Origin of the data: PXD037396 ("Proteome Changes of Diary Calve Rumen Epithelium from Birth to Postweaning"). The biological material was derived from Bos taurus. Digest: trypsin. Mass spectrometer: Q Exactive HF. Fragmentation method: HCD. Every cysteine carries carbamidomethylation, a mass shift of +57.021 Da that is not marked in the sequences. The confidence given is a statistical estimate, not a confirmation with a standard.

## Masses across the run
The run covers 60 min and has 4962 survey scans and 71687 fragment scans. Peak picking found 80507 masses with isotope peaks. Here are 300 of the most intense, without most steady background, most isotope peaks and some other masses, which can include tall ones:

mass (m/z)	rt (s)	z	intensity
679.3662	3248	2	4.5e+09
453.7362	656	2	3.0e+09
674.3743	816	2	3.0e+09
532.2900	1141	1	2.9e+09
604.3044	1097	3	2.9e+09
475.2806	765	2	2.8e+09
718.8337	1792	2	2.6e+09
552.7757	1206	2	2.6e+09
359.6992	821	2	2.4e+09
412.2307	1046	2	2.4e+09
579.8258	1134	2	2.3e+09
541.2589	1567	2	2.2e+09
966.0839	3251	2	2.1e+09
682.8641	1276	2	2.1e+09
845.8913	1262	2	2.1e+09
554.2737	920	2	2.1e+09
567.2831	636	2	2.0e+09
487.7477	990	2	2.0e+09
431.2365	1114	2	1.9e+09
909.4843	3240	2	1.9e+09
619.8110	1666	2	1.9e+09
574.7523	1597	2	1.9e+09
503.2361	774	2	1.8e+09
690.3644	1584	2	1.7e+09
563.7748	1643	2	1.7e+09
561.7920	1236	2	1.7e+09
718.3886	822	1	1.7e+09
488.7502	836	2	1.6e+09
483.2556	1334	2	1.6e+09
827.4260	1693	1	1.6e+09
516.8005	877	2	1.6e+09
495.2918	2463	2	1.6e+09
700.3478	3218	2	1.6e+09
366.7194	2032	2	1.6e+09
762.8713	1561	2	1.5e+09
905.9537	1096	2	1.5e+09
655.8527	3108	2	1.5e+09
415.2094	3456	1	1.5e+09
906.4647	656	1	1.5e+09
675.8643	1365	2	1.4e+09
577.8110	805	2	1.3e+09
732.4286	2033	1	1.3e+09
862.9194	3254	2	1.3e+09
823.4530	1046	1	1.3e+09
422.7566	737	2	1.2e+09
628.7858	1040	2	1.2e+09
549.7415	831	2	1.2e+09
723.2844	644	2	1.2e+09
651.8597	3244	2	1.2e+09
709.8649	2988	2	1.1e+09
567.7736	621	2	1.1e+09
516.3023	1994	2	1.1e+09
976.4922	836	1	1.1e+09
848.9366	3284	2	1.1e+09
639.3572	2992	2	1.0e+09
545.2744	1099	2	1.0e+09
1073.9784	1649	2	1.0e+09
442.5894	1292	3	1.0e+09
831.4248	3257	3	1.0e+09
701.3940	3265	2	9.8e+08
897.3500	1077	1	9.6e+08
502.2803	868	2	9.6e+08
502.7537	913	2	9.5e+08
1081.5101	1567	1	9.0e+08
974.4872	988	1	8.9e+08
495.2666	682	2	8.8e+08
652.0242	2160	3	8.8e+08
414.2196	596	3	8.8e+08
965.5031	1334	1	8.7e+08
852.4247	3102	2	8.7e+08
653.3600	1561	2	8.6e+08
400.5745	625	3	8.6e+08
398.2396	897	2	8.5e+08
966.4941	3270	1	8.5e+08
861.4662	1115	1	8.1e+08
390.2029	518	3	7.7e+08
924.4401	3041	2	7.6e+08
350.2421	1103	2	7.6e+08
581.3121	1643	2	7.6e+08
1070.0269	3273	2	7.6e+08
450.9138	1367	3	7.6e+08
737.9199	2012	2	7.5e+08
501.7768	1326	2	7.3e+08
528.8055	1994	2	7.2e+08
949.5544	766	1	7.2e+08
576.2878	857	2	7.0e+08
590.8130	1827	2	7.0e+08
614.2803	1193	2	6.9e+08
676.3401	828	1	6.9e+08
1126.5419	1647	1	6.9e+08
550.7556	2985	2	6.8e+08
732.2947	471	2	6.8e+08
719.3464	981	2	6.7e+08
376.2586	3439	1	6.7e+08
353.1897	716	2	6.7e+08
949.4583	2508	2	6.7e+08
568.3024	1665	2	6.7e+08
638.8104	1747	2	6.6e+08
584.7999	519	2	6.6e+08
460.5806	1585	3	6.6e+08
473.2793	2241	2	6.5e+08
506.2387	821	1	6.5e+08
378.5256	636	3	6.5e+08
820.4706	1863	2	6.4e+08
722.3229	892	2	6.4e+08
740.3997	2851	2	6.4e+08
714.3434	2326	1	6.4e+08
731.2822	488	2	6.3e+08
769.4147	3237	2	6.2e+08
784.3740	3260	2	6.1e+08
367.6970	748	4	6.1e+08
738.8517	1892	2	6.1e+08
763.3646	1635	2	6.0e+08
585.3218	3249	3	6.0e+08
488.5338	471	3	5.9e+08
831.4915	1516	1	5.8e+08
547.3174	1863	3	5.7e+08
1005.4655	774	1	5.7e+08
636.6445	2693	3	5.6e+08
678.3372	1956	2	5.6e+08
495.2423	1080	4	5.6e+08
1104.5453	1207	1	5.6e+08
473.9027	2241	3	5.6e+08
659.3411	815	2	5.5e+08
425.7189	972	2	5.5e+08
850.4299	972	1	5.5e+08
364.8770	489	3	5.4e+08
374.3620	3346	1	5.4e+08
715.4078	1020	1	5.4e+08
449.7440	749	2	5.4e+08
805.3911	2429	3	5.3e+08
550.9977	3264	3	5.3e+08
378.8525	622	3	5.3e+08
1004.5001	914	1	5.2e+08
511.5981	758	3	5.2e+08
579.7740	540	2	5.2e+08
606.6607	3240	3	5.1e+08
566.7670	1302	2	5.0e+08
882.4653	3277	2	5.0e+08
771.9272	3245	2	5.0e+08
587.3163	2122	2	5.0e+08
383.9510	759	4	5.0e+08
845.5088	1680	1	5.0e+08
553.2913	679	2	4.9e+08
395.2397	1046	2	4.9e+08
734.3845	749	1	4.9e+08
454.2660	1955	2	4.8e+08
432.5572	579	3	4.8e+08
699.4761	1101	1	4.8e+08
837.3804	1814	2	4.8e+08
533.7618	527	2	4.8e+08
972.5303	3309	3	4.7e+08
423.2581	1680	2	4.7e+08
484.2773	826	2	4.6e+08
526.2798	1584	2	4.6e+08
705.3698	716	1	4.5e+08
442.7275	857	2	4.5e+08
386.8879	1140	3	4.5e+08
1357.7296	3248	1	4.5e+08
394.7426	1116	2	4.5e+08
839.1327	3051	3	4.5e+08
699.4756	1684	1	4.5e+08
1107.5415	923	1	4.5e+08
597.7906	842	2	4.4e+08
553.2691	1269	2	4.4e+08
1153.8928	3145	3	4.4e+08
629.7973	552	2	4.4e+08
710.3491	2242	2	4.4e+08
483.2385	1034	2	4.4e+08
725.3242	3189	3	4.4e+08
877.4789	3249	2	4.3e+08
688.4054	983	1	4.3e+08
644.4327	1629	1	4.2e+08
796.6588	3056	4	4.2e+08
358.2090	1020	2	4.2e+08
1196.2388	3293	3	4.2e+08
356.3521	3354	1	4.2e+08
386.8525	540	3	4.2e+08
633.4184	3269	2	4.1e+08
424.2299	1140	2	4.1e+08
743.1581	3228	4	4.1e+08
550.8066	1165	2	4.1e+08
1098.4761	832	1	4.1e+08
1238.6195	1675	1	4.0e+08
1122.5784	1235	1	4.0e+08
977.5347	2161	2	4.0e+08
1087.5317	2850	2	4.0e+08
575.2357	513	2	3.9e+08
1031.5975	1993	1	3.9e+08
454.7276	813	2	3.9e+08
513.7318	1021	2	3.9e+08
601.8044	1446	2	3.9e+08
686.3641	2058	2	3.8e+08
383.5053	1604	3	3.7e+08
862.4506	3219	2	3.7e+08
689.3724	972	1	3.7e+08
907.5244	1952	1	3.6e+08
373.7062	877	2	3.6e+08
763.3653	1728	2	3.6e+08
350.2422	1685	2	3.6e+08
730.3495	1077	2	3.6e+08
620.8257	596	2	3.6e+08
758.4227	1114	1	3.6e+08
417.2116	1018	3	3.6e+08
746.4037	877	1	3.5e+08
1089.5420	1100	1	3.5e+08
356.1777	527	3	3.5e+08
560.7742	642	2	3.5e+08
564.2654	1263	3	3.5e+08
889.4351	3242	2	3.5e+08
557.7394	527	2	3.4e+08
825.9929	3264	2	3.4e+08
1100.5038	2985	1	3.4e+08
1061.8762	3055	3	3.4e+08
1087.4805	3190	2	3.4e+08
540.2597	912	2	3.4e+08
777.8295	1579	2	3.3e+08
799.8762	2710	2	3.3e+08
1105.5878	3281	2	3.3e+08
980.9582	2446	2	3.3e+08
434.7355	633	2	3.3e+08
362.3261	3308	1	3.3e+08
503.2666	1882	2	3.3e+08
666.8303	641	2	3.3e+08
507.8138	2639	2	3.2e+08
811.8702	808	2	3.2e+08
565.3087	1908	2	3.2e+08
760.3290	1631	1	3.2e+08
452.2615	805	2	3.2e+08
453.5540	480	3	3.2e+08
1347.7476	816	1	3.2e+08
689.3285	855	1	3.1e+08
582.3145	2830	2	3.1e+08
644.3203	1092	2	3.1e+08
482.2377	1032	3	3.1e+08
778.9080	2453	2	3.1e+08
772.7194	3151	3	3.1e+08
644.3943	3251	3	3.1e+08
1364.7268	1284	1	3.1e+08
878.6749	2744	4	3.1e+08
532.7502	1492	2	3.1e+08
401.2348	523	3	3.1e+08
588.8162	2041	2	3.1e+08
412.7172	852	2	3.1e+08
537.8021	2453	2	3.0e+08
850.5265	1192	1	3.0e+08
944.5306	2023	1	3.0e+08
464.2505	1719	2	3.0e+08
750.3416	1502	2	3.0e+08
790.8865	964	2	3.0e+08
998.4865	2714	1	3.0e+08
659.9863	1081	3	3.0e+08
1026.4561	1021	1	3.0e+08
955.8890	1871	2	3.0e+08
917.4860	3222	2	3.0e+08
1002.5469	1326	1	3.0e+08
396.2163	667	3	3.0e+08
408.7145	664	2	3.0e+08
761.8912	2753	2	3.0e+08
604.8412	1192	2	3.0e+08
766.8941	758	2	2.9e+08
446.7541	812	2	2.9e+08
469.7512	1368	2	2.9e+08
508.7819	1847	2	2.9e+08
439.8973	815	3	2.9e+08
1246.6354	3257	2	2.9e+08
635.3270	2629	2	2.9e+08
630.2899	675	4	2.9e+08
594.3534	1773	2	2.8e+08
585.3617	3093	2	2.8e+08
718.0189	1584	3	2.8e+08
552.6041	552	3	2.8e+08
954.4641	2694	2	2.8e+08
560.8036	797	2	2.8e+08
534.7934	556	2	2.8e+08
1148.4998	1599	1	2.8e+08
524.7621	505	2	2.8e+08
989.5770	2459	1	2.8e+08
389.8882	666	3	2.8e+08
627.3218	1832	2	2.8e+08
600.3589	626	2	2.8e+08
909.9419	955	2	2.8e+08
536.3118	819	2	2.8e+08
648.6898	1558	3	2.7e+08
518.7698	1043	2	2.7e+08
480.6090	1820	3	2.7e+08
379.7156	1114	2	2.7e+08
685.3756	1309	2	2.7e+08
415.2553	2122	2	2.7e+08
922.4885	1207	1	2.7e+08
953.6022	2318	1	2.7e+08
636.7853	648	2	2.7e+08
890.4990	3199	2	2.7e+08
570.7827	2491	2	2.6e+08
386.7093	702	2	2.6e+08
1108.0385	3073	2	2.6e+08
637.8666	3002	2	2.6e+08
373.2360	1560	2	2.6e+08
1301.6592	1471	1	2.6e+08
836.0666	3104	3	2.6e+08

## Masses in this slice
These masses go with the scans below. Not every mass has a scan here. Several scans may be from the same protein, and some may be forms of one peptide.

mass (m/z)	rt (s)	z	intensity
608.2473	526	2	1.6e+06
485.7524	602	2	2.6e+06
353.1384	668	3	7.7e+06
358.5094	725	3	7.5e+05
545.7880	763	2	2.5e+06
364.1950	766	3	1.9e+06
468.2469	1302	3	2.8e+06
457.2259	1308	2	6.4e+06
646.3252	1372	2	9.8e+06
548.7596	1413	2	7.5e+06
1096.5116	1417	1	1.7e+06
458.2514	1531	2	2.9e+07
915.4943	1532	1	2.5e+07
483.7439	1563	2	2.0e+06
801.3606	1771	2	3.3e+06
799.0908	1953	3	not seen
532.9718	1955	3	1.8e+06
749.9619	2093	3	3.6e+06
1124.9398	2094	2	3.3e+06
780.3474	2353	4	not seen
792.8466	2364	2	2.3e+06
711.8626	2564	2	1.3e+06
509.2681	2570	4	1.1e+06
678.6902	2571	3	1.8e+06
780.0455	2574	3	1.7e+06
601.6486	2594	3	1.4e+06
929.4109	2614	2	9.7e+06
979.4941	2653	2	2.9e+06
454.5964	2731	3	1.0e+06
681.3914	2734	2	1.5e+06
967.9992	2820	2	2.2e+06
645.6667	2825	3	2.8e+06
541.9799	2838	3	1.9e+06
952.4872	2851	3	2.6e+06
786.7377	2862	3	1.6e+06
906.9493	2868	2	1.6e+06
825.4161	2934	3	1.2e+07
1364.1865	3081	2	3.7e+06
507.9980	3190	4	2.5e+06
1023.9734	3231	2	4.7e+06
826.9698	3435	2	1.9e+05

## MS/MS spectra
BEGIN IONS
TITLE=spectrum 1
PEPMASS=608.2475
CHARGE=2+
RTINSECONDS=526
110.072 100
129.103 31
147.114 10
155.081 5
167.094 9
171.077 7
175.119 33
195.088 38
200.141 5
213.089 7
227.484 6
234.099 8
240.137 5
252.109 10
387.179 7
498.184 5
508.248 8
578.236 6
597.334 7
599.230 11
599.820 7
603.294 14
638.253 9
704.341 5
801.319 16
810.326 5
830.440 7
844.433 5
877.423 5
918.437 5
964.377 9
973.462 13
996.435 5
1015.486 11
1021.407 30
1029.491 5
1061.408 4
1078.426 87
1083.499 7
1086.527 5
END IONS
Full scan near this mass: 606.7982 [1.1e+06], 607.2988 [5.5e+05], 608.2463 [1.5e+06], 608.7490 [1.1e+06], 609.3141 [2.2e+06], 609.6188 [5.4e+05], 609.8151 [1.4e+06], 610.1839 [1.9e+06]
Call: HGGYYTCSDR, almost certain
From: Alpha-L-fucosidase (FUCA2, F1N5H2)
Ions assigned: 110.072 -> imm H, 167.094 -> a2, 175.119 -> y1, 195.088 -> b2, 234.099 -> b3-H2O, 252.109 -> b3, 578.236 -> b5, 638.253 -> y5, 801.319 -> y6, 964.377 -> y7, 1021.407 -> y8, 1061.408 -> y9-NH3, 1078.426 -> y9

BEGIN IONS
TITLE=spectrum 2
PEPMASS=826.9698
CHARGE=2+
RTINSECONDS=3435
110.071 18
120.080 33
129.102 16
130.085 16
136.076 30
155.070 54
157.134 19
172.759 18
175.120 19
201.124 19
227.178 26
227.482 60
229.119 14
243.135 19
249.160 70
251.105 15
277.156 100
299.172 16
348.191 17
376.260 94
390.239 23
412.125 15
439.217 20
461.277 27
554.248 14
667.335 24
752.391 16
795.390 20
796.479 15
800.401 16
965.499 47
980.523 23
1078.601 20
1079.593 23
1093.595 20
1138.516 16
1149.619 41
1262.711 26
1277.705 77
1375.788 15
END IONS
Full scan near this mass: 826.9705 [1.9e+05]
Call: unknown

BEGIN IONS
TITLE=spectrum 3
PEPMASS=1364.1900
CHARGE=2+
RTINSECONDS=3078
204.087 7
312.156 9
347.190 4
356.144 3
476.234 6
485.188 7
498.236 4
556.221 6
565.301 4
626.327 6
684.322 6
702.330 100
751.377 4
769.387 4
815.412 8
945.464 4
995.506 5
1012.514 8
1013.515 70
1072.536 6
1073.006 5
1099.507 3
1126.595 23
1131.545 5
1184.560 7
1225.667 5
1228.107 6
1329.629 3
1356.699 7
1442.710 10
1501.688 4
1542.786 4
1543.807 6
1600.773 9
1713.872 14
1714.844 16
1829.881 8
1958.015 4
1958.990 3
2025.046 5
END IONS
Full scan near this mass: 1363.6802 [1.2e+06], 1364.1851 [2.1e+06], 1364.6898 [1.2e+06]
Call: VATPVDWKNGDSVM(+15.99)VLPTVPEEEAK, about even
From: a variant or close relative of Peroxiredoxin-6 (PRDX6, O77834), if the peptide is right
Ions assigned: 312.156 -> int. PVD, 347.190 -> y3, 356.144 -> int. PEE, 476.234 -> y4, 485.188 -> int. PEEE, 498.236 -> int. PVDW, 556.221 -> int. PEEEA, 565.301 -> b6-H2O, 626.327 -> int. PVDWK, 684.322 -> y6-H2O, 702.330 -> y6, 751.377 -> b7-H2O, 769.387 -> b7, 1013.515 -> b19(2+), 1958.990 -> y18

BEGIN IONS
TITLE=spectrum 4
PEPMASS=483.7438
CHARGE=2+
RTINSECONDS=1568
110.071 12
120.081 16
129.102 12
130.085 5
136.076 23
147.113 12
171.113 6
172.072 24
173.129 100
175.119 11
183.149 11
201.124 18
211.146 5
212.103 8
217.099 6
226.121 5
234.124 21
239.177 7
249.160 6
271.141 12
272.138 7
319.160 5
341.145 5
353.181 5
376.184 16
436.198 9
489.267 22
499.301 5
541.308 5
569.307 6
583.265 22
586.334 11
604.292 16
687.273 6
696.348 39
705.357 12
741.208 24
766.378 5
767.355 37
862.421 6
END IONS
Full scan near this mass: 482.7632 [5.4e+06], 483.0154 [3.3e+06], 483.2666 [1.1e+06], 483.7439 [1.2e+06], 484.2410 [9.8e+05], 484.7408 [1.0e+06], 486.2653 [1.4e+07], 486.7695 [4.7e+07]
Call: NGVLFCTR, almost certain
From: SPINK5 protein (SPINK5, A6QQG1)
Ions assigned: 120.081 -> imm F, 172.072 -> b2, 175.119 -> y1, 271.141 -> b3, 436.198 -> y3, 583.265 -> y4, 696.348 -> y5

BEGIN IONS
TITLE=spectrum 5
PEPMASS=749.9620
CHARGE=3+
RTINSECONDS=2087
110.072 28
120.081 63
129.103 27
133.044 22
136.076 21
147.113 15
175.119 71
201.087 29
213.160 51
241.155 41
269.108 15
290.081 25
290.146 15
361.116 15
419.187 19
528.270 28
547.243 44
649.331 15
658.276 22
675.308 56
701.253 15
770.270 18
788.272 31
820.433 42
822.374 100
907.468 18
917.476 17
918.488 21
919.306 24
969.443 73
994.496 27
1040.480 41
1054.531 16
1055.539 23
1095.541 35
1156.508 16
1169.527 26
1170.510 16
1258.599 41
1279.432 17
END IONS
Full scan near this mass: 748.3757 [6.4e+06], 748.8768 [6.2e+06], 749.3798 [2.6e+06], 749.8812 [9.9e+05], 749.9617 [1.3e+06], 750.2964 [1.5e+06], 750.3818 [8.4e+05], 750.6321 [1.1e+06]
Call: MHGNTCSMCEAFFQQEDR, almost certain
From: SPINK5 protein (SPINK5, A6QQG1)
Ions assigned: 110.072 -> imm H, 120.081 -> imm F, 133.044 -> imm C(cam), 175.119 -> y1, 201.087 -> int. EA, 269.108 -> b2, 290.081 -> int. CE, 290.146 -> y2, 361.116 -> int. CEA, 419.187 -> y3, 547.243 -> y4, 658.276 -> y5-NH3, 675.308 -> y5, 701.253 -> b6, 770.270 -> b7-H2O, 788.272 -> b7, 822.374 -> y6, 919.306 -> b8, 969.443 -> y7, 1040.480 -> y8, 1169.527 -> y9, 1279.432 -> b11

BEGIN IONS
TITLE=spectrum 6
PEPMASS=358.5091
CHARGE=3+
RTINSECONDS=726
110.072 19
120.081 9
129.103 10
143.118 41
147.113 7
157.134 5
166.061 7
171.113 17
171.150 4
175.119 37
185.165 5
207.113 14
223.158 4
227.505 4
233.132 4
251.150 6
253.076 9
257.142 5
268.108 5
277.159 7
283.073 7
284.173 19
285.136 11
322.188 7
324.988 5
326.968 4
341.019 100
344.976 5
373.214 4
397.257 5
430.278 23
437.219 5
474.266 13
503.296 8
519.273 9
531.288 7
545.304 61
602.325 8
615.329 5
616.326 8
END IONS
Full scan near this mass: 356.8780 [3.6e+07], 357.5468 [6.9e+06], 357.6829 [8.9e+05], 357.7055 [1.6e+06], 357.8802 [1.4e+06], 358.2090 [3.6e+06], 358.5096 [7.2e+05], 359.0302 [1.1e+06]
Call: unidentified

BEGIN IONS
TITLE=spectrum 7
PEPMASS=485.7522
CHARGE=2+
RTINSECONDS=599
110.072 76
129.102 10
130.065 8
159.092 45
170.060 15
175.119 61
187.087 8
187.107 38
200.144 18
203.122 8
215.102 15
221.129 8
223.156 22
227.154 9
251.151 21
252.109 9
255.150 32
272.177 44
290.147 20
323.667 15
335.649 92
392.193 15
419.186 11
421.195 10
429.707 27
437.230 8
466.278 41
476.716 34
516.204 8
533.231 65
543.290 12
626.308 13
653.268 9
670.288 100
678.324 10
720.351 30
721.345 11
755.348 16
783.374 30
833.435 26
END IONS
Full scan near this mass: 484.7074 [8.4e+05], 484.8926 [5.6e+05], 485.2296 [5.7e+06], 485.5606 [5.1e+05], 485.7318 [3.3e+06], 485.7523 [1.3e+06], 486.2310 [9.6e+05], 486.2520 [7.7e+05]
Call: HLEESISR, highly likely
From: Paralemmin-1 (PALM, F1N3Q4)
Ions assigned: 110.072 -> imm H, 175.119 -> y1, 223.156 -> a2, 251.151 -> b2, 720.351 -> y6, 833.435 -> y7

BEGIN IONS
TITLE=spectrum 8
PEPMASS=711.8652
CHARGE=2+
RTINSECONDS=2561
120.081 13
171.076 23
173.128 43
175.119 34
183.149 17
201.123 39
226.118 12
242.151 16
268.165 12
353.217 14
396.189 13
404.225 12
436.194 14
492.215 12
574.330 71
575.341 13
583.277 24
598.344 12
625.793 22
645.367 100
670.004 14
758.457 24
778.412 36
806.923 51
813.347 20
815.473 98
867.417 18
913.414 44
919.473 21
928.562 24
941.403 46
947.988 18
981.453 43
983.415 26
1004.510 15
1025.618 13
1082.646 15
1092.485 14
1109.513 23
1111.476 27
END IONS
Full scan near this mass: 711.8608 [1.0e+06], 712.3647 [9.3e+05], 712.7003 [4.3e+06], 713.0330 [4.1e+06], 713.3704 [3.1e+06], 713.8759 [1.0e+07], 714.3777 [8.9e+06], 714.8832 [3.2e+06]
Call: SLLQNGNLFCTR, almost certain
From: SPINK5 protein (SPINK5, A6QQG1)
Ions assigned: 120.081 -> imm F, 173.128 -> a2, 175.119 -> y1, 201.123 -> b2, 436.194 -> y3, 583.277 -> y4, 867.417 -> y7, 981.453 -> y8, 1092.485 -> y9-NH3, 1109.513 -> y9

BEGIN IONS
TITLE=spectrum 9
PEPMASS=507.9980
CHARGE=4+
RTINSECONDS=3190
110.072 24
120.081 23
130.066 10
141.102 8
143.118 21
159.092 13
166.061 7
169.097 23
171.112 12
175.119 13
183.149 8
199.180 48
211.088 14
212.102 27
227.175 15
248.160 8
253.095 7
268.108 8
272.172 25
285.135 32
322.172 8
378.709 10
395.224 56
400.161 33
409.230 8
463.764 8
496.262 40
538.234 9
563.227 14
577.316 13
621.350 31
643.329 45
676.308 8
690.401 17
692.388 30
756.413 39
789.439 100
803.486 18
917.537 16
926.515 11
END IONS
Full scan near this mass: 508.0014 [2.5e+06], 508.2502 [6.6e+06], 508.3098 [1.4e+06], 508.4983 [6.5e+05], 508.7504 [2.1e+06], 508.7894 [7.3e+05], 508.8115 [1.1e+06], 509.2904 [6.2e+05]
Call: FHDYLGD(-18.01)SWGILFSHPR, about even / FHDYLGDS(-18.01)WGILFSHPR, less likely
The site of the modification is ambiguous.
From: Peroxiredoxin-6 (PRDX6, O77834)
Ions assigned for the leading candidate: 110.072 -> imm H, 120.081 -> imm F, 143.118 -> int. LG-CO, 159.092 -> imm W, 171.112 -> int. LG, 175.119 -> y1, 199.180 -> int. IL-CO, 227.175 -> int. IL, 253.095 -> int. HD, 272.172 -> y2, 285.135 -> b2, 322.172 -> y5(2+), 378.709 -> y6(2+), 400.161 -> b3, 409.230 -> y3, 463.764 -> y8(2+), 496.262 -> y4, 563.227 -> b4, 643.329 -> y5, 676.308 -> b5, 756.413 -> y6, 926.515 -> y8

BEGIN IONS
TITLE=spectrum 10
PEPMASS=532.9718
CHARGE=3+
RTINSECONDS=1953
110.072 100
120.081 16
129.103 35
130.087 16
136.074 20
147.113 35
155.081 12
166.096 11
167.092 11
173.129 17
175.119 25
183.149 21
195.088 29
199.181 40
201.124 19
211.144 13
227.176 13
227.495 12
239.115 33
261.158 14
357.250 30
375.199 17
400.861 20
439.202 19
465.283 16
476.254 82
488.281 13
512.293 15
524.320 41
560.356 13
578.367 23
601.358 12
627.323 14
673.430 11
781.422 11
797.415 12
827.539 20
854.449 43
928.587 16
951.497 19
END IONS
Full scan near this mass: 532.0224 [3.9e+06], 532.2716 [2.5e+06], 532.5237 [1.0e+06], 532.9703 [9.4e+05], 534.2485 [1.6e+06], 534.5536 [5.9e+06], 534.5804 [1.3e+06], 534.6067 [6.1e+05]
Call: LLGHGQPLHWTPLK, highly likely
From: Alpha-L-fucosidase (FUCA2, F1N5H2)
Ions assigned: 110.072 -> imm H, 129.103 -> y1-H2O, 130.087 -> y1-NH3, 147.113 -> y1, 199.181 -> a2, 227.176 -> b2, 357.250 -> y3, 781.422 -> y6

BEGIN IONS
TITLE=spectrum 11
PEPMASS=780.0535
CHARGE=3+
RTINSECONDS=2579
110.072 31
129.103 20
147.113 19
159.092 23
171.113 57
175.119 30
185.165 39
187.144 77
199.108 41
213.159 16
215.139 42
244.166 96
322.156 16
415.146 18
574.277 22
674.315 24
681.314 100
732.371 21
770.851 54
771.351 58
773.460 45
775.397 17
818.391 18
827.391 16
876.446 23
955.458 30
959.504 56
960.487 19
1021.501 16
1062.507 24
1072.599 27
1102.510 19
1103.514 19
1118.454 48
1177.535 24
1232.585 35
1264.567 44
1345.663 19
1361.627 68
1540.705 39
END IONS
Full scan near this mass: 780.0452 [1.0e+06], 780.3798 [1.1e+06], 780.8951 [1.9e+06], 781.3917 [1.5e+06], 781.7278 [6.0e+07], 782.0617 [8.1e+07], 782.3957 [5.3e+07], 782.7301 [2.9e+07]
Call: LVSEGQALPDMEIHLQTDADR, highly likely
From: Heat shock protein 75 kDa, mitochondrial (TRAP1, Q2TBI4)
Ions assigned: 110.072 -> imm H, 175.119 -> y1, 185.165 -> a2, 213.159 -> b2, 770.851 -> y13(2+), 771.351 -> y13(2+) 13C, 818.391 -> y7, 827.391 -> y14(2+), 955.458 -> y8, 1540.705 -> y13

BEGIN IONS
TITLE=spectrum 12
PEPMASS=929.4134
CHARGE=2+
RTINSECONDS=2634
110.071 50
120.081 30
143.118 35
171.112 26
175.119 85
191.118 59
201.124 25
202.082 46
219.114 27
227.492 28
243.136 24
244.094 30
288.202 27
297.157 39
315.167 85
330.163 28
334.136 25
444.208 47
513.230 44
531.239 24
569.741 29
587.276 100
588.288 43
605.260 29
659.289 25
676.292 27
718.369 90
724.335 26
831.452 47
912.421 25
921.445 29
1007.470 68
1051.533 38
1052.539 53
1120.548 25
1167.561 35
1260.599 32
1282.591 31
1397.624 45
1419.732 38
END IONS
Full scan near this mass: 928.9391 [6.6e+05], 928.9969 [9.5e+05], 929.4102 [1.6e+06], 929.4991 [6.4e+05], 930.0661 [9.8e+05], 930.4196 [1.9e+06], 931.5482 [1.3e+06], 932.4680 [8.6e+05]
Call: AFDQDDDGYISVDELR, highly likely
From: CALML5 protein (CALML5, A4IFQ6)
Ions assigned: 120.081 -> imm F, 175.119 -> y1, 191.118 -> a2, 219.114 -> b2, 288.202 -> y2, 334.136 -> b3, 718.369 -> y6, 831.452 -> y7, 1051.533 -> y9

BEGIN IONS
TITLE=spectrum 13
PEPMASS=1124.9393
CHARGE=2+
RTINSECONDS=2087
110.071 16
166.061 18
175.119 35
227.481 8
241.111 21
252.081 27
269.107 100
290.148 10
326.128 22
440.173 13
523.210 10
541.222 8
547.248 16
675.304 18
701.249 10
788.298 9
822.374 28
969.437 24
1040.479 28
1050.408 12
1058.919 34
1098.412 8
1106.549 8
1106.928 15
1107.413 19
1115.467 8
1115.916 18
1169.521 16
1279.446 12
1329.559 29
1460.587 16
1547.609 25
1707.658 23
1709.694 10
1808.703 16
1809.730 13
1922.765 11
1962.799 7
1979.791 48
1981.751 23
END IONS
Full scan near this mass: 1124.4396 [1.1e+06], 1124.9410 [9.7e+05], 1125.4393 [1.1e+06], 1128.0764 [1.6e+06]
Call: MHGNTCSMCEAFFQQEDR selected as M+1, almost certain
From: SPINK5 protein (SPINK5, A6QQG1)
Ions assigned: 110.071 -> imm H, 175.119 -> y1, 241.111 -> a2, 269.107 -> b2, 290.148 -> y2, 326.128 -> b3, 440.173 -> b4, 523.210 -> b5-H2O, 541.222 -> b5, 547.248 -> y4, 675.304 -> y5, 701.249 -> b6, 822.374 -> y6, 969.437 -> y7, 1040.479 -> y8, 1050.408 -> y17-NH3(2+), 1058.919 -> y17(2+), 1115.916 -> p-NH3(2+), 1169.521 -> y9, 1279.446 -> b11, 1329.559 -> y10, 1460.587 -> y11, 1547.609 -> y12, 1707.658 -> y13, 1808.703 -> y14, 1922.765 -> y15, 1979.791 -> y16

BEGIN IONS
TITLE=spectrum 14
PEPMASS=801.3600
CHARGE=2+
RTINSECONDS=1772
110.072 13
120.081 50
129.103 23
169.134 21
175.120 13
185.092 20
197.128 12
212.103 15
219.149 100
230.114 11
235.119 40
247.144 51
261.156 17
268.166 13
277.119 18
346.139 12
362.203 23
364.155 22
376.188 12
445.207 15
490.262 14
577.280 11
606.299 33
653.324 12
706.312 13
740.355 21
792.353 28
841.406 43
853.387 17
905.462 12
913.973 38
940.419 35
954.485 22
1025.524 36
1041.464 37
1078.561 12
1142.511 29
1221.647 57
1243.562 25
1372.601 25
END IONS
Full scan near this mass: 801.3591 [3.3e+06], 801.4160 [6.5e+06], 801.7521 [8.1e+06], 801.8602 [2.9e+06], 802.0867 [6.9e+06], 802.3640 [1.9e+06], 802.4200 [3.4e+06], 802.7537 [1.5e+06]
Call: QTETTTSFEELCR, almost certain
From: SPINK5 protein (SPINK5, A6QQG1)
Ions assigned: 120.081 -> imm F, 175.120 -> y1, 212.103 -> b2-H2O, 230.114 -> b2, 577.280 -> y4, 706.312 -> y5, 792.353 -> p-H2O(2+), 853.387 -> y6, 940.419 -> y7, 1041.464 -> y8, 1142.511 -> y9, 1243.562 -> y10, 1372.601 -> y11
Likely co-fragmented peptide: VFESLPHENKPVALTSYQTNK [z=3] - 247.144 -> b2, 261.156 -> y2, 362.203 -> y3, 376.188 -> b3, 490.262 -> y4, 653.324 -> y5, 740.355 -> y6, 841.406 -> y7, 954.485 -> y8, 1025.524 -> y9, 1221.647 -> y11

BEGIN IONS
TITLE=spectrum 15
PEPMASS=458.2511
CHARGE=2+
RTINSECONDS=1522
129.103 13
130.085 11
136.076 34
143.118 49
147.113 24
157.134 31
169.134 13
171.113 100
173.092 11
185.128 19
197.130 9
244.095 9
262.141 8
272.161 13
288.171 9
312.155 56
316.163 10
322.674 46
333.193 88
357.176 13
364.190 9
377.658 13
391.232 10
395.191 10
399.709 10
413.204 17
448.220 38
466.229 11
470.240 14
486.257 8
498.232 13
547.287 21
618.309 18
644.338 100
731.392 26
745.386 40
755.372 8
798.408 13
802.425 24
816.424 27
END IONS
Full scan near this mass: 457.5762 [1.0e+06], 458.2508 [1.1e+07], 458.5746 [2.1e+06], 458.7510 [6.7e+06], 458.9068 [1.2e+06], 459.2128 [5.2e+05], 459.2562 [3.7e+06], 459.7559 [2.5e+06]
Call: VATPVDWK, almost certain
From: Peroxiredoxin-6 (PRDX6, O77834)
Ions assigned: 129.103 -> y1-H2O, 130.085 -> y1-NH3, 143.118 -> a2, 147.113 -> y1, 169.134 -> int. PV-CO, 171.113 -> b2, 173.092 -> int. AT, 197.130 -> int. PV, 272.161 -> b3, 312.155 -> int. PVD, 316.163 -> y2-NH3, 322.674 -> y5(2+), 333.193 -> y2, 364.190 -> y6-H2O(2+), 399.709 -> y7-H2O(2+), 413.204 -> int. TPVD, 448.220 -> y3, 498.232 -> int. PVDW, 547.287 -> y4, 644.338 -> y5, 745.386 -> y6, 798.408 -> y7-H2O, 816.424 -> y7

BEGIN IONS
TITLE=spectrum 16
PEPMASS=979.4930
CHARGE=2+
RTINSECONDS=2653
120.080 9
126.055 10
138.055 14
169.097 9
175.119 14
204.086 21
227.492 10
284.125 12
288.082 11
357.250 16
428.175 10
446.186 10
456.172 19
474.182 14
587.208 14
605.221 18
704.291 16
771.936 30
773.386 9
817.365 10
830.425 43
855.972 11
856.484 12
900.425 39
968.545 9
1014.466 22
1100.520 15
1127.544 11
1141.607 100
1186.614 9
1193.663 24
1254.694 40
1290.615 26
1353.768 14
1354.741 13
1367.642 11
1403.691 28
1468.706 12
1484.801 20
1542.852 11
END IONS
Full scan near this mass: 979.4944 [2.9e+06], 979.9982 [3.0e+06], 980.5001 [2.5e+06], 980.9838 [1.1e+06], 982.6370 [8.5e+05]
Call: N(+0.98)GDSVMVLPTIPEEEAKK, highly likely
From: Peroxiredoxin-6 (PRDX6, O77834)
Ions assigned: 288.082 -> b3, 446.186 -> a5, 456.172 -> b5-H2O, 474.182 -> b5, 587.208 -> b6-H2O, 605.221 -> b6, 704.291 -> b7, 830.425 -> y7, 1141.607 -> y10, 1254.694 -> y11, 1353.768 -> y12, 1484.801 -> y13

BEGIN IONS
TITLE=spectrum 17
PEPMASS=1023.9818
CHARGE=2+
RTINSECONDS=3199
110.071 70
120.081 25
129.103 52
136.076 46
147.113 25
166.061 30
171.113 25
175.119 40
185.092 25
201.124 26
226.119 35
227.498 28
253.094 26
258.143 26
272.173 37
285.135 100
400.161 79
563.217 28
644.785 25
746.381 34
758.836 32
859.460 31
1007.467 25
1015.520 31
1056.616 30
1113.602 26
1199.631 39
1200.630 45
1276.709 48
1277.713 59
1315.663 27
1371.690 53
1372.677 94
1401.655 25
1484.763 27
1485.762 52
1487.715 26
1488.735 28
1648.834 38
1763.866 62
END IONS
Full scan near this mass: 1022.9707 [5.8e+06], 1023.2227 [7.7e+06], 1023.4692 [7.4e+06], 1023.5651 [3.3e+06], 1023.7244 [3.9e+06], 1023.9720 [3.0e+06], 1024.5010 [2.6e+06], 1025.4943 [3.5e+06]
Call: FHDYLGDSWGILFSHPR, highly likely
From: Peroxiredoxin-6 (PRDX6, O77834)
Ions assigned: 110.071 -> imm H, 120.081 -> imm F, 136.076 -> imm Y, 175.119 -> y1, 272.173 -> y2, 285.135 -> b2, 400.161 -> b3, 1199.631 -> y10, 1200.630 -> y10 13C, 1371.690 -> y12, 1484.763 -> y13

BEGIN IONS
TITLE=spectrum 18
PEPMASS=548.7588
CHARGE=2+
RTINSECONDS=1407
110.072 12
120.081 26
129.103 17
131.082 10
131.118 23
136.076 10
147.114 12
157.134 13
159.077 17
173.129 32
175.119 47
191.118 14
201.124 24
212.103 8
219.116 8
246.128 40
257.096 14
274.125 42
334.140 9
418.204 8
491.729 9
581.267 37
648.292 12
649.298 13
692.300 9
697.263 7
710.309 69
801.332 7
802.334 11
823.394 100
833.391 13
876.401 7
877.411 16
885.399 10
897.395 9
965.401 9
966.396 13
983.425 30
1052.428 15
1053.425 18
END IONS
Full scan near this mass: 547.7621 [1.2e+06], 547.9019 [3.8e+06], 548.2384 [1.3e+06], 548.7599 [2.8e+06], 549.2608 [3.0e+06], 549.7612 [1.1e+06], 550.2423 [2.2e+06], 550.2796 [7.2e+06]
Call: LCIEYQDR, almost certain
From: SPINK5 protein (SPINK5, A6QQG1)
Ions assigned: 136.076 -> imm Y, 175.119 -> y1, 246.128 -> a2, 274.125 -> b2, 418.204 -> y3, 581.267 -> y4, 692.300 -> y5-H2O, 710.309 -> y5, 823.394 -> y6, 966.396 -> y7-NH3, 983.425 -> y7

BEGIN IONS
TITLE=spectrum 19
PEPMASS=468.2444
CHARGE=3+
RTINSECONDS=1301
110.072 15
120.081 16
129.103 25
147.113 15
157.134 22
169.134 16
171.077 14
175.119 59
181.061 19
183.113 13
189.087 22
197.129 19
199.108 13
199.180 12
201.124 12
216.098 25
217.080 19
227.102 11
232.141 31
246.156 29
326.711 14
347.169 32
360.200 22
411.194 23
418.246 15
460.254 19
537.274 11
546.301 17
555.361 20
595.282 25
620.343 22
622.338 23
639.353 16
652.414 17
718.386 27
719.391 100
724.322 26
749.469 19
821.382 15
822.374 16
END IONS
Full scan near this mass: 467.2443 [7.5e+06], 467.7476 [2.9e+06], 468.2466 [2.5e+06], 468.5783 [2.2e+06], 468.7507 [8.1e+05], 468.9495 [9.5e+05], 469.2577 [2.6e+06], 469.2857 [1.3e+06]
Call: SEIVGFSHSGAVGR, highly likely
From: Plakophilin-2 (PKP2, A4IF71)
Ions assigned: 110.072 -> imm H, 120.081 -> imm F, 175.119 -> y1, 189.087 -> a2, 216.098 -> int. SGA, 217.080 -> b2, 232.141 -> y2, 537.274 -> y11(2+), 546.301 -> y6

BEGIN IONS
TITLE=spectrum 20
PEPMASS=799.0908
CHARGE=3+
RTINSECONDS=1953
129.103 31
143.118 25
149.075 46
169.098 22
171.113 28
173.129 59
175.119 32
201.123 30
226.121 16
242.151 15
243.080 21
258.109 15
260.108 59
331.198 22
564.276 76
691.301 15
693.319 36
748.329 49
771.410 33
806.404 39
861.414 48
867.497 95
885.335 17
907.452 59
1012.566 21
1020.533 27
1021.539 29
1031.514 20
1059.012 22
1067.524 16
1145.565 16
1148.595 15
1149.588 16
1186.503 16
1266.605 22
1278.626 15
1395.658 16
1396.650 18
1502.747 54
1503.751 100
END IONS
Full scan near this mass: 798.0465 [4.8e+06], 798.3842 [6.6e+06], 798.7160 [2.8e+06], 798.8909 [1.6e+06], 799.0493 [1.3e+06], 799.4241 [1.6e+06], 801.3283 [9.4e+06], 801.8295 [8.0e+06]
Call: GIASMSDPPTANIKPTPVVSTPSK, about even
From: Nucleoprotein TPR (TPR, A0AAA9T4R9), if the peptide is right
Ions assigned: 129.103 -> y1-H2O, 143.118 -> a2, 171.113 -> b2, 242.151 -> b3, 331.198 -> y3, 867.497 -> y17(2+), 1012.566 -> y10
Likely co-fragmented peptide: MQQENMKPQEQLTLEPYER [z=3] - 175.119 -> y1, 260.108 -> b2, 564.276 -> y4, 693.319 -> y5, 806.404 -> y6, 907.452 -> y7, 1020.533 -> y8, 1148.595 -> y9, 1502.747 -> y12

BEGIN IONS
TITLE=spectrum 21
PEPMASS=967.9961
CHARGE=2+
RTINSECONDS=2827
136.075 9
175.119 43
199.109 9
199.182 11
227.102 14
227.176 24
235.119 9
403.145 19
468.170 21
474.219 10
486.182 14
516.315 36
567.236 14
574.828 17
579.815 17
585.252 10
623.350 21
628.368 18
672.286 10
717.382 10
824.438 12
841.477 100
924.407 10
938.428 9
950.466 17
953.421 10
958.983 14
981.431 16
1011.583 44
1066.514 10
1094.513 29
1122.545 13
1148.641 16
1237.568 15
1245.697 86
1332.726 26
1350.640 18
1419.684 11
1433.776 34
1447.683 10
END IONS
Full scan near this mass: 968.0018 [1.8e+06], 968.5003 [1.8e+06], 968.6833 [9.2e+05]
Call: GTEDVTSPHGIPLDLLDR, almost certain
From: RuvB-like helicase (RUVBL1, A0AAA9S0V6)
Ions assigned: 175.119 -> y1, 199.182 -> int. LL-CO, 227.176 -> int. LL, 235.119 -> int. PH, 403.145 -> b4, 516.315 -> y4, 574.828 -> y10(2+), 585.252 -> b6-H2O, 623.350 -> y11(2+), 672.286 -> b7-H2O, 824.438 -> y15(2+), 841.477 -> y7, 924.407 -> b9, 958.983 -> p-H2O(2+), 981.431 -> b10, 1011.583 -> y9, 1066.514 -> a11, 1094.513 -> b11, 1148.641 -> y10, 1245.697 -> y11, 1332.726 -> y12, 1419.684 -> b14, 1433.776 -> y13

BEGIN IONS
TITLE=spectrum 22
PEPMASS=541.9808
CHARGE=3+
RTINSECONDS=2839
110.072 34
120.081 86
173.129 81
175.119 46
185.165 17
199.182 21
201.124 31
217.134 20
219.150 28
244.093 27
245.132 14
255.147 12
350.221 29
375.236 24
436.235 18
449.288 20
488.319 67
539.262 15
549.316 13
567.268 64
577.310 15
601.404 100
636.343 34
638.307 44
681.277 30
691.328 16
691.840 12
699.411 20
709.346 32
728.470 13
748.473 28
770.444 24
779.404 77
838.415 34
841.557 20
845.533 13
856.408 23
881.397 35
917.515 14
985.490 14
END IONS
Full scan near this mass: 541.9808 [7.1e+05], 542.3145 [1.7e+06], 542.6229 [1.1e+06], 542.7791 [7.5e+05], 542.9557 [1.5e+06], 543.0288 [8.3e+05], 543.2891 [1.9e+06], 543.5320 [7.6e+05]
Call: VLHVSENPFLLTVR, almost certain
From: Leucine-rich repeat-containing protein 47 (LRRC47, A6QR01)
Ions assigned: 110.072 -> imm H, 120.081 -> imm F, 173.129 -> int. TV-CO, 175.119 -> y1, 185.165 -> a2, 201.124 -> int. TV, 244.093 -> int. EN, 350.221 -> b3, 375.236 -> y3, 449.288 -> b4, 488.319 -> y4, 601.404 -> y5, 748.473 -> y6, 779.404 -> b7, 845.533 -> y7

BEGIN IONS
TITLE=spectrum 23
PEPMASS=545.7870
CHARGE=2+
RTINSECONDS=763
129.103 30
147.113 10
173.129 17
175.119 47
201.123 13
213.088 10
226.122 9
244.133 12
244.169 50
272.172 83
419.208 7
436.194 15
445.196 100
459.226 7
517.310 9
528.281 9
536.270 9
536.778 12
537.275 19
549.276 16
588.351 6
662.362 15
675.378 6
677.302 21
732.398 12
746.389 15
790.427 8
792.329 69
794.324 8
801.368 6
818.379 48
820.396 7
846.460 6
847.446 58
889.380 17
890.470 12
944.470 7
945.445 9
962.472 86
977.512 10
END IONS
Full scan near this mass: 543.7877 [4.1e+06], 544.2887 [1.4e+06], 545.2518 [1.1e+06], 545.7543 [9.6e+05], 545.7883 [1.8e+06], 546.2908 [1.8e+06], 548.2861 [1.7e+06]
Call: KN(+0.98)GQLLCTR, almost certain
From: SPINK5 protein (SPINK5, A6QQG1)
Ions assigned: 175.119 -> y1, 226.122 -> b2-H2O, 244.133 -> b2, 436.194 -> y3, 536.778 -> p-H2O(2+), 537.275 -> p-NH3(2+), 549.276 -> y4, 662.362 -> y5, 790.427 -> y6, 847.446 -> y7, 944.470 -> y8-H2O, 945.445 -> y8-NH3, 962.472 -> y8

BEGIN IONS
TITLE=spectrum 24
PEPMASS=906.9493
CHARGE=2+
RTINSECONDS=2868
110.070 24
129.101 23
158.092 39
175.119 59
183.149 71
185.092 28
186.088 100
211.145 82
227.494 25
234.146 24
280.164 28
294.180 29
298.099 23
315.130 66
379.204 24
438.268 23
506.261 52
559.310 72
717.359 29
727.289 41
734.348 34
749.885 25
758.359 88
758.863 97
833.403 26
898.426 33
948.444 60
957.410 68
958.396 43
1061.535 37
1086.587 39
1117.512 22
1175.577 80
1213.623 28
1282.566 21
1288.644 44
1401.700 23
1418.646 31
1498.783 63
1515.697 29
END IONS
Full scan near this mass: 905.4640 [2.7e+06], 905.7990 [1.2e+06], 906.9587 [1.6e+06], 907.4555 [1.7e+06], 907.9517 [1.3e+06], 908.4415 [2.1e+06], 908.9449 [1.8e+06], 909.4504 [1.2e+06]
Call: SPLPPGFSPVCDPLDSK, highly likely
From: Multivesicular body subunit 12A (MVB12A, Q3T0N1)
Ions assigned: 129.101 -> y1-H2O, 185.092 -> b2, 234.146 -> y2, 280.164 -> b3-H2O, 559.310 -> y5, 758.359 -> y14(2+), 758.863 -> y14(2+) 13C, 898.426 -> p-NH3(2+), 1117.512 -> y10, 1418.646 -> y13, 1515.697 -> y14

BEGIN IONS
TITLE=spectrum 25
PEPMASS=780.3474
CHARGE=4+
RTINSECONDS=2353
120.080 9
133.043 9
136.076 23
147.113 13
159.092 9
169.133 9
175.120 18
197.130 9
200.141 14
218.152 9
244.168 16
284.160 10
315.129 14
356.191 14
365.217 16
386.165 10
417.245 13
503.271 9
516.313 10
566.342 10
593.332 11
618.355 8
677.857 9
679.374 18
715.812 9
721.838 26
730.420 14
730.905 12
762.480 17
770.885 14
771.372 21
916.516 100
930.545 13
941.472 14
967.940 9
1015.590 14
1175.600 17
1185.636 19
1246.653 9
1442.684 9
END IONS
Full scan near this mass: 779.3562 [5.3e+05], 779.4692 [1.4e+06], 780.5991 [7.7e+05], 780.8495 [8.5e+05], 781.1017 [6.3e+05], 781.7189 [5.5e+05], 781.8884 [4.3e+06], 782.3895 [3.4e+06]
Call: NLQPVCGDDGQTYNNPCMLCHENLIR, about even
From: SPINK5 protein (SPINK5, A6QQG1), if the peptide is right
Ions assigned: 133.043 -> imm C(cam), 136.076 -> imm Y, 175.120 -> y1, 200.141 -> a2, 356.191 -> b3, 721.838 -> y11(2+), 941.472 -> y7, 967.940 -> y15(2+), 1442.684 -> y11

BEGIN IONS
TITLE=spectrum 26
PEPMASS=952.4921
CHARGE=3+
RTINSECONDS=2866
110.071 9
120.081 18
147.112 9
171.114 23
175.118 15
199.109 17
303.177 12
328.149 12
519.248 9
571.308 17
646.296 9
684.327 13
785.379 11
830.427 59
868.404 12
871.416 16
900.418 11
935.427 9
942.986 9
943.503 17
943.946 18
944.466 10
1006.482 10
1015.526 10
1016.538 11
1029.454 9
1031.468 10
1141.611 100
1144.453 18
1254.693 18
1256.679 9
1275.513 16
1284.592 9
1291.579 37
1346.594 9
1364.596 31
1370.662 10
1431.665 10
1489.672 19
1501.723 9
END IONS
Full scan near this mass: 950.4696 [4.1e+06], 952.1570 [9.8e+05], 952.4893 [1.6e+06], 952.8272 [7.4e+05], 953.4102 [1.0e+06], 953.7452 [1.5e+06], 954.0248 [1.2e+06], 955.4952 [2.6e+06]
Call: VATPVDWKN(+0.98)GDSVMVLPTIPEEEAKK selected as M+1, highly likely
From: Peroxiredoxin-6 (PRDX6, O77834)
Ions assigned: 147.112 -> y1, 171.114 -> b2, 571.308 -> y10(2+), 830.427 -> y7, 943.503 -> y8, 1141.611 -> y10, 1254.693 -> y11, 1370.662 -> b13

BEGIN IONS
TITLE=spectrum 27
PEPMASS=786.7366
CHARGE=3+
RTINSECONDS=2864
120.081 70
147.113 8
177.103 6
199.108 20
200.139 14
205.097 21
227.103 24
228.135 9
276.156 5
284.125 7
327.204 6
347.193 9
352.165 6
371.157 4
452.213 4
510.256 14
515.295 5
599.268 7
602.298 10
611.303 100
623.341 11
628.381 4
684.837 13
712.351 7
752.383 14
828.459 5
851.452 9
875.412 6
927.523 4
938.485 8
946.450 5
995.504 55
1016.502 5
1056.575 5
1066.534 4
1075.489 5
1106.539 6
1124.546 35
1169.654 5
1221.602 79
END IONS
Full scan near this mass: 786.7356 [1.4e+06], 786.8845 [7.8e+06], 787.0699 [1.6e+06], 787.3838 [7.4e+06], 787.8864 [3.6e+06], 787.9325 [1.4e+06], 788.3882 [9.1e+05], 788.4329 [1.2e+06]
Call: NLVFEDNDNKLEVAELSGVPR, highly likely
From: Plakophilin-2 (PKP2, A4IF71)
Ions assigned: 120.081 -> imm F, 200.139 -> a2, 228.135 -> b2, 327.204 -> b3, 515.295 -> y5, 628.381 -> y6, 828.459 -> y8, 927.523 -> y9, 1016.502 -> y18(2+), 1056.575 -> y10, 1169.654 -> y11
Likely co-fragmented peptide: FGFPEGSVELYAEK [z=2] - 147.113 -> y1, 205.097 -> b2, 276.156 -> y2, 347.193 -> y3, 352.165 -> b3, 510.256 -> y4, 623.341 -> y5, 752.383 -> y6, 851.452 -> y7, 938.485 -> y8, 995.504 -> y9, 1124.546 -> y10, 1221.602 -> y11

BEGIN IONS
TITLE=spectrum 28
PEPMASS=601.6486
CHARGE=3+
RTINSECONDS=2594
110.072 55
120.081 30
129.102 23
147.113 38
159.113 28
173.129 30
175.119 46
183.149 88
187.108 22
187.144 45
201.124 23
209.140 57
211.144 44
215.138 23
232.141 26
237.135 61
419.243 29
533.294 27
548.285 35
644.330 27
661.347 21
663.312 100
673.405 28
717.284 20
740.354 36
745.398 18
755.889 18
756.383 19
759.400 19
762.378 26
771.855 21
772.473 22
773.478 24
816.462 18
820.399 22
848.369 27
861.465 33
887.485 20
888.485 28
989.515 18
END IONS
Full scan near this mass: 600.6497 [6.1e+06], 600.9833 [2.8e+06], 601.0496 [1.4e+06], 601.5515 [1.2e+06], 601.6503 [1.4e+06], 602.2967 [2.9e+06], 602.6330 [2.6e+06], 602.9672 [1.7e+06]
Call: IPIAATFIQHECFQK, highly likely
From: Plakophilin-2 (PKP2, A4IF71)
Ions assigned: 110.072 -> imm H, 120.081 -> imm F, 129.102 -> y1-H2O, 147.113 -> y1, 183.149 -> a2, 211.144 -> b2, 740.354 -> y12(2+), 755.889 -> b13-H2O(2+), 756.383 -> b13-NH3(2+), 820.399 -> b14-NH3(2+), 848.369 -> y6

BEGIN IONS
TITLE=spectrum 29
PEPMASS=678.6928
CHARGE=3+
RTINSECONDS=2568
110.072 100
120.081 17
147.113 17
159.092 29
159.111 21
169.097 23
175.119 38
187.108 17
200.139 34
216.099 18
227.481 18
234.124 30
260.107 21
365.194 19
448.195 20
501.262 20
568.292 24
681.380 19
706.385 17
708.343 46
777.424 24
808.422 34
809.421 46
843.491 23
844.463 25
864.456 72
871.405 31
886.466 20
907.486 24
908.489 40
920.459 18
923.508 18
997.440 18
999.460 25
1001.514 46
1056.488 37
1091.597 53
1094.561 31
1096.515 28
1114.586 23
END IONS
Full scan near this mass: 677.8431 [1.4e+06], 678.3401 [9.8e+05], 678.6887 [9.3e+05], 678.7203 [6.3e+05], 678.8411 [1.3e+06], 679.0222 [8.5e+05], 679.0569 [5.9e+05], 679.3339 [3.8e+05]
Call: NIHINDNVLHSAFEVGVR, highly likely
From: GDP-L-fucose synthase (GFUS, A0A3S5ZPJ7)
Ions assigned: 110.072 -> imm H, 120.081 -> imm F, 175.119 -> y1, 200.139 -> a2, 365.194 -> b3, 501.262 -> y9(2+), 706.385 -> y6, 777.424 -> y7, 864.456 -> y8, 920.459 -> b8, 1001.514 -> y9
Likely co-fragmented peptide: KISSVQSIVPALEIANAHR [z=3] - 568.292 -> y5, 681.380 -> y6, 843.491 -> b8, 923.508 -> y8, 1091.597 -> y10

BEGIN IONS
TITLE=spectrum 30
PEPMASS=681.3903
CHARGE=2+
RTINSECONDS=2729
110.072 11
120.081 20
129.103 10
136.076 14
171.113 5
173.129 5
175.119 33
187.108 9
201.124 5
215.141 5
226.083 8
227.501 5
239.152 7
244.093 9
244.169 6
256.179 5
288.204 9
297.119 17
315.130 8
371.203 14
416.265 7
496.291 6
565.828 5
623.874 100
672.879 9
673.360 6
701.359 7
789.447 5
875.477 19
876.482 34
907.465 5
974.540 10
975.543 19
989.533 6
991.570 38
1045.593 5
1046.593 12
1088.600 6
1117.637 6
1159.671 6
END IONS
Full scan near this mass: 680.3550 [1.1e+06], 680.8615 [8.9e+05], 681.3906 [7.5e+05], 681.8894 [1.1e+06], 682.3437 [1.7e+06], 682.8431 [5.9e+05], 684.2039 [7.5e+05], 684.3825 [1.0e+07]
Call: DVRPFFVGAVVR, highly likely
From: Leucine-rich repeat-containing protein 47 (LRRC47, A6QR01)
Ions assigned: 120.081 -> imm F, 171.113 -> int. AV, 175.119 -> y1, 187.108 -> a2, 256.179 -> y2-H2O, 371.203 -> b3, 496.291 -> y9(2+), 565.828 -> y10-NH3(2+), 623.874 -> y11(2+), 672.879 -> p-NH3(2+), 974.540 -> y9-NH3, 989.533 -> b9, 991.570 -> y9, 1088.600 -> b10

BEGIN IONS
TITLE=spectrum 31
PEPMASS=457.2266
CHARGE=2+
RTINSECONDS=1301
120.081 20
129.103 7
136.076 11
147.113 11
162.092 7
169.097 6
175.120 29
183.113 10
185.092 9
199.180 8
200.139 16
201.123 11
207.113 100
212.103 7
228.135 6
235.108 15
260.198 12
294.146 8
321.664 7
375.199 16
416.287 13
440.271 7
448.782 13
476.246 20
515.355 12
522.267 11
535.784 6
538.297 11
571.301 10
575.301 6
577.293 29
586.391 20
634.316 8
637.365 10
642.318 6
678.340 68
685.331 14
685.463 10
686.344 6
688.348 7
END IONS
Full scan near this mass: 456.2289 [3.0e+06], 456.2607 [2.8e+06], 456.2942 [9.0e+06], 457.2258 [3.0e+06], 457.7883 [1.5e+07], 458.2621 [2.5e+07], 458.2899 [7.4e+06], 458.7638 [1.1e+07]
Call: EVYFAER, less likely / KADHEADK, less likely
The fragments do not clearly separate these candidates.
Ions assigned for the leading candidate: 120.081 -> imm F, 136.076 -> imm Y, 175.120 -> y1, 201.123 -> a2, 375.199 -> y3, 522.267 -> y4, 685.331 -> y5

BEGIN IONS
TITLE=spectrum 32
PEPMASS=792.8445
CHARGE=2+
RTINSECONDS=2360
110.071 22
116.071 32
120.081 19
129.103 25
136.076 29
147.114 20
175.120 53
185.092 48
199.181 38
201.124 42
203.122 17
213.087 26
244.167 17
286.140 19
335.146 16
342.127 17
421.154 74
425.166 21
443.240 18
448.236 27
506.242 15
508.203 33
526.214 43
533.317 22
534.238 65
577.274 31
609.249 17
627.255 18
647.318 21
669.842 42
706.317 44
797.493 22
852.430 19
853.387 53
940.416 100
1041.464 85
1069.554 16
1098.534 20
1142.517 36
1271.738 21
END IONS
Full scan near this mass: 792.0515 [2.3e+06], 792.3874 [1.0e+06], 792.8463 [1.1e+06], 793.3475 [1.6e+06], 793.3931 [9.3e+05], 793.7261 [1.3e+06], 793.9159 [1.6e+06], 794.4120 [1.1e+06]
Against scan 14, the neutral mass is about 17.03 Da lighter. Recurring here: scan 14's y1, y4, y5, y6, y7, y8 and y9. Moved by the same mass: scan 14's b2 to 213.087.
Call: (-17.03)-QTETTTSFEELCR, almost certain
From: SPINK5 protein (SPINK5, A6QQG1)
Ions assigned: 120.081 -> imm F, 175.120 -> y1, 185.092 -> a2, 213.087 -> b2, 335.146 -> y2, 342.127 -> b3, 425.166 -> b4-H2O, 448.236 -> y3, 526.214 -> b5-H2O, 577.274 -> y4, 627.255 -> b6-H2O, 706.317 -> y5, 853.387 -> y6, 940.416 -> y7, 1041.464 -> y8, 1142.517 -> y9

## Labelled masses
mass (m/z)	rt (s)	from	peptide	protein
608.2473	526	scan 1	HGGYYTCSDR	FUCA2
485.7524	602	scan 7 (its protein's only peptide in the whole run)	HLEESISR	PALM (rests on one peptide)
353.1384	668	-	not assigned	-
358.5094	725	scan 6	not assigned	-
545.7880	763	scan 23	KN(+0.98)GQLLCTR	SPINK5
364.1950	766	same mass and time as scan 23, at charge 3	KN(+0.98)GQLLCTR	SPINK5
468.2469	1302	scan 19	SEIVGFSHSGAVGR	PKP2
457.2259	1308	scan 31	EVYFAER (only a guess)	-
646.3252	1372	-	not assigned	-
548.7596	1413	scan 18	LCIEYQDR	SPINK5
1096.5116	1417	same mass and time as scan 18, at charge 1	LCIEYQDR	SPINK5
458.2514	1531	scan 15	VATPVDWK	PRDX6
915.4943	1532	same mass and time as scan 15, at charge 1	VATPVDWK	PRDX6
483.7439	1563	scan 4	NGVLFCTR	SPINK5
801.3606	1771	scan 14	QTETTTSFEELCR	SPINK5
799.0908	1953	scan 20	GIASMSDPPTANIKPTPVVSTPSK (uncertain)	TPR, if the peptide is right
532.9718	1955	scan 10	LLGHGQPLHWTPLK	FUCA2
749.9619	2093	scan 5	MHGNTCSMCEAFFQQEDR	SPINK5
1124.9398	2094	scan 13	MHGNTCSMCEAFFQQEDR selected as M+1	SPINK5
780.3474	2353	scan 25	NLQPVCGDDGQTYNNPCMLCHENLIR (uncertain)	SPINK5, if the peptide is right
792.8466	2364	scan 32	(-17.03)-QTETTTSFEELCR	SPINK5
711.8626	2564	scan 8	SLLQNGNLFCTR	SPINK5
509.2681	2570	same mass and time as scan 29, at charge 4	NIHINDNVLHSAFEVGVR	GFUS
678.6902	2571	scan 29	NIHINDNVLHSAFEVGVR	GFUS
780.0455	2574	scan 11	LVSEGQALPDMEIHLQTDADR	TRAP1
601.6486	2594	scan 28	IPIAATFIQHECFQK	PKP2
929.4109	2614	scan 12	AFDQDDDGYISVDELR	CALML5
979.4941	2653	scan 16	N(+0.98)GDSVMVLPTIPEEEAKK	PRDX6
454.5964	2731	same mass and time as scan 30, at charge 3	DVRPFFVGAVVR	LRRC47
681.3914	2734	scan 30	DVRPFFVGAVVR	LRRC47
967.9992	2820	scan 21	GTEDVTSPHGIPLDLLDR	RUVBL1
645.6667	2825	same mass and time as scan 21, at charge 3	GTEDVTSPHGIPLDLLDR	RUVBL1
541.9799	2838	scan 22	VLHVSENPFLLTVR	LRRC47
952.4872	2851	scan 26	VATPVDWKN(+0.98)GDSVMVLPTIPEEEAKK selected as M+1	PRDX6
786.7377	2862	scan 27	NLVFEDNDNKLEVAELSGVPR	PKP2
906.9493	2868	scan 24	SPLPPGFSPVCDPLDSK	MVB12A
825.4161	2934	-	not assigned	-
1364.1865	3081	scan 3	VATPVDWKNGDSVM(+15.99)VLPTVPEEEAK (uncertain)	a variant or close relative of PRDX6, if the peptide is right
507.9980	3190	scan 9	FHDYLGD(-18.01)SWGILFSHPR (site uncertain)	PRDX6
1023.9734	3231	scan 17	FHDYLGDSWGILFSHPR	PRDX6
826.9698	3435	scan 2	not assigned	-

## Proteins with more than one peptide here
- Scans 1 and 10: 2 peptides of Alpha-L-fucosidase (FUCA2, F1N5H2). These scans cover residues 269-278 and 422-435 of its 465 residues.
- Scans 4, 5, 8, 13, 14, 18, 23 and 32: 6 peptides of SPINK5 protein (SPINK5, A6QQG1). These scans cover residues 231-238, 241-248, 361-373, 380-388, 400-417 and 643-654 of its 1091 residues. Scan 25 may belong here too.
- Scans 9, 15, 16, 17 and 26: 4 peptides of Peroxiredoxin-6 (PRDX6, O77834). These scans cover residues 25-41 and 175-200 of its 224 residues. Scan 3 may belong here too.
- Scans 19, 27 and 28: 3 peptides of Plakophilin-2 (PKP2, A4IF71). These scans cover residues 194-207, 361-375 and 412-432 of its 828 residues.
- Scans 22 and 30: 2 peptides of Leucine-rich repeat-containing protein 47 (LRRC47, A6QR01). These scans cover residues 309-322 and 329-340 of its 581 residues.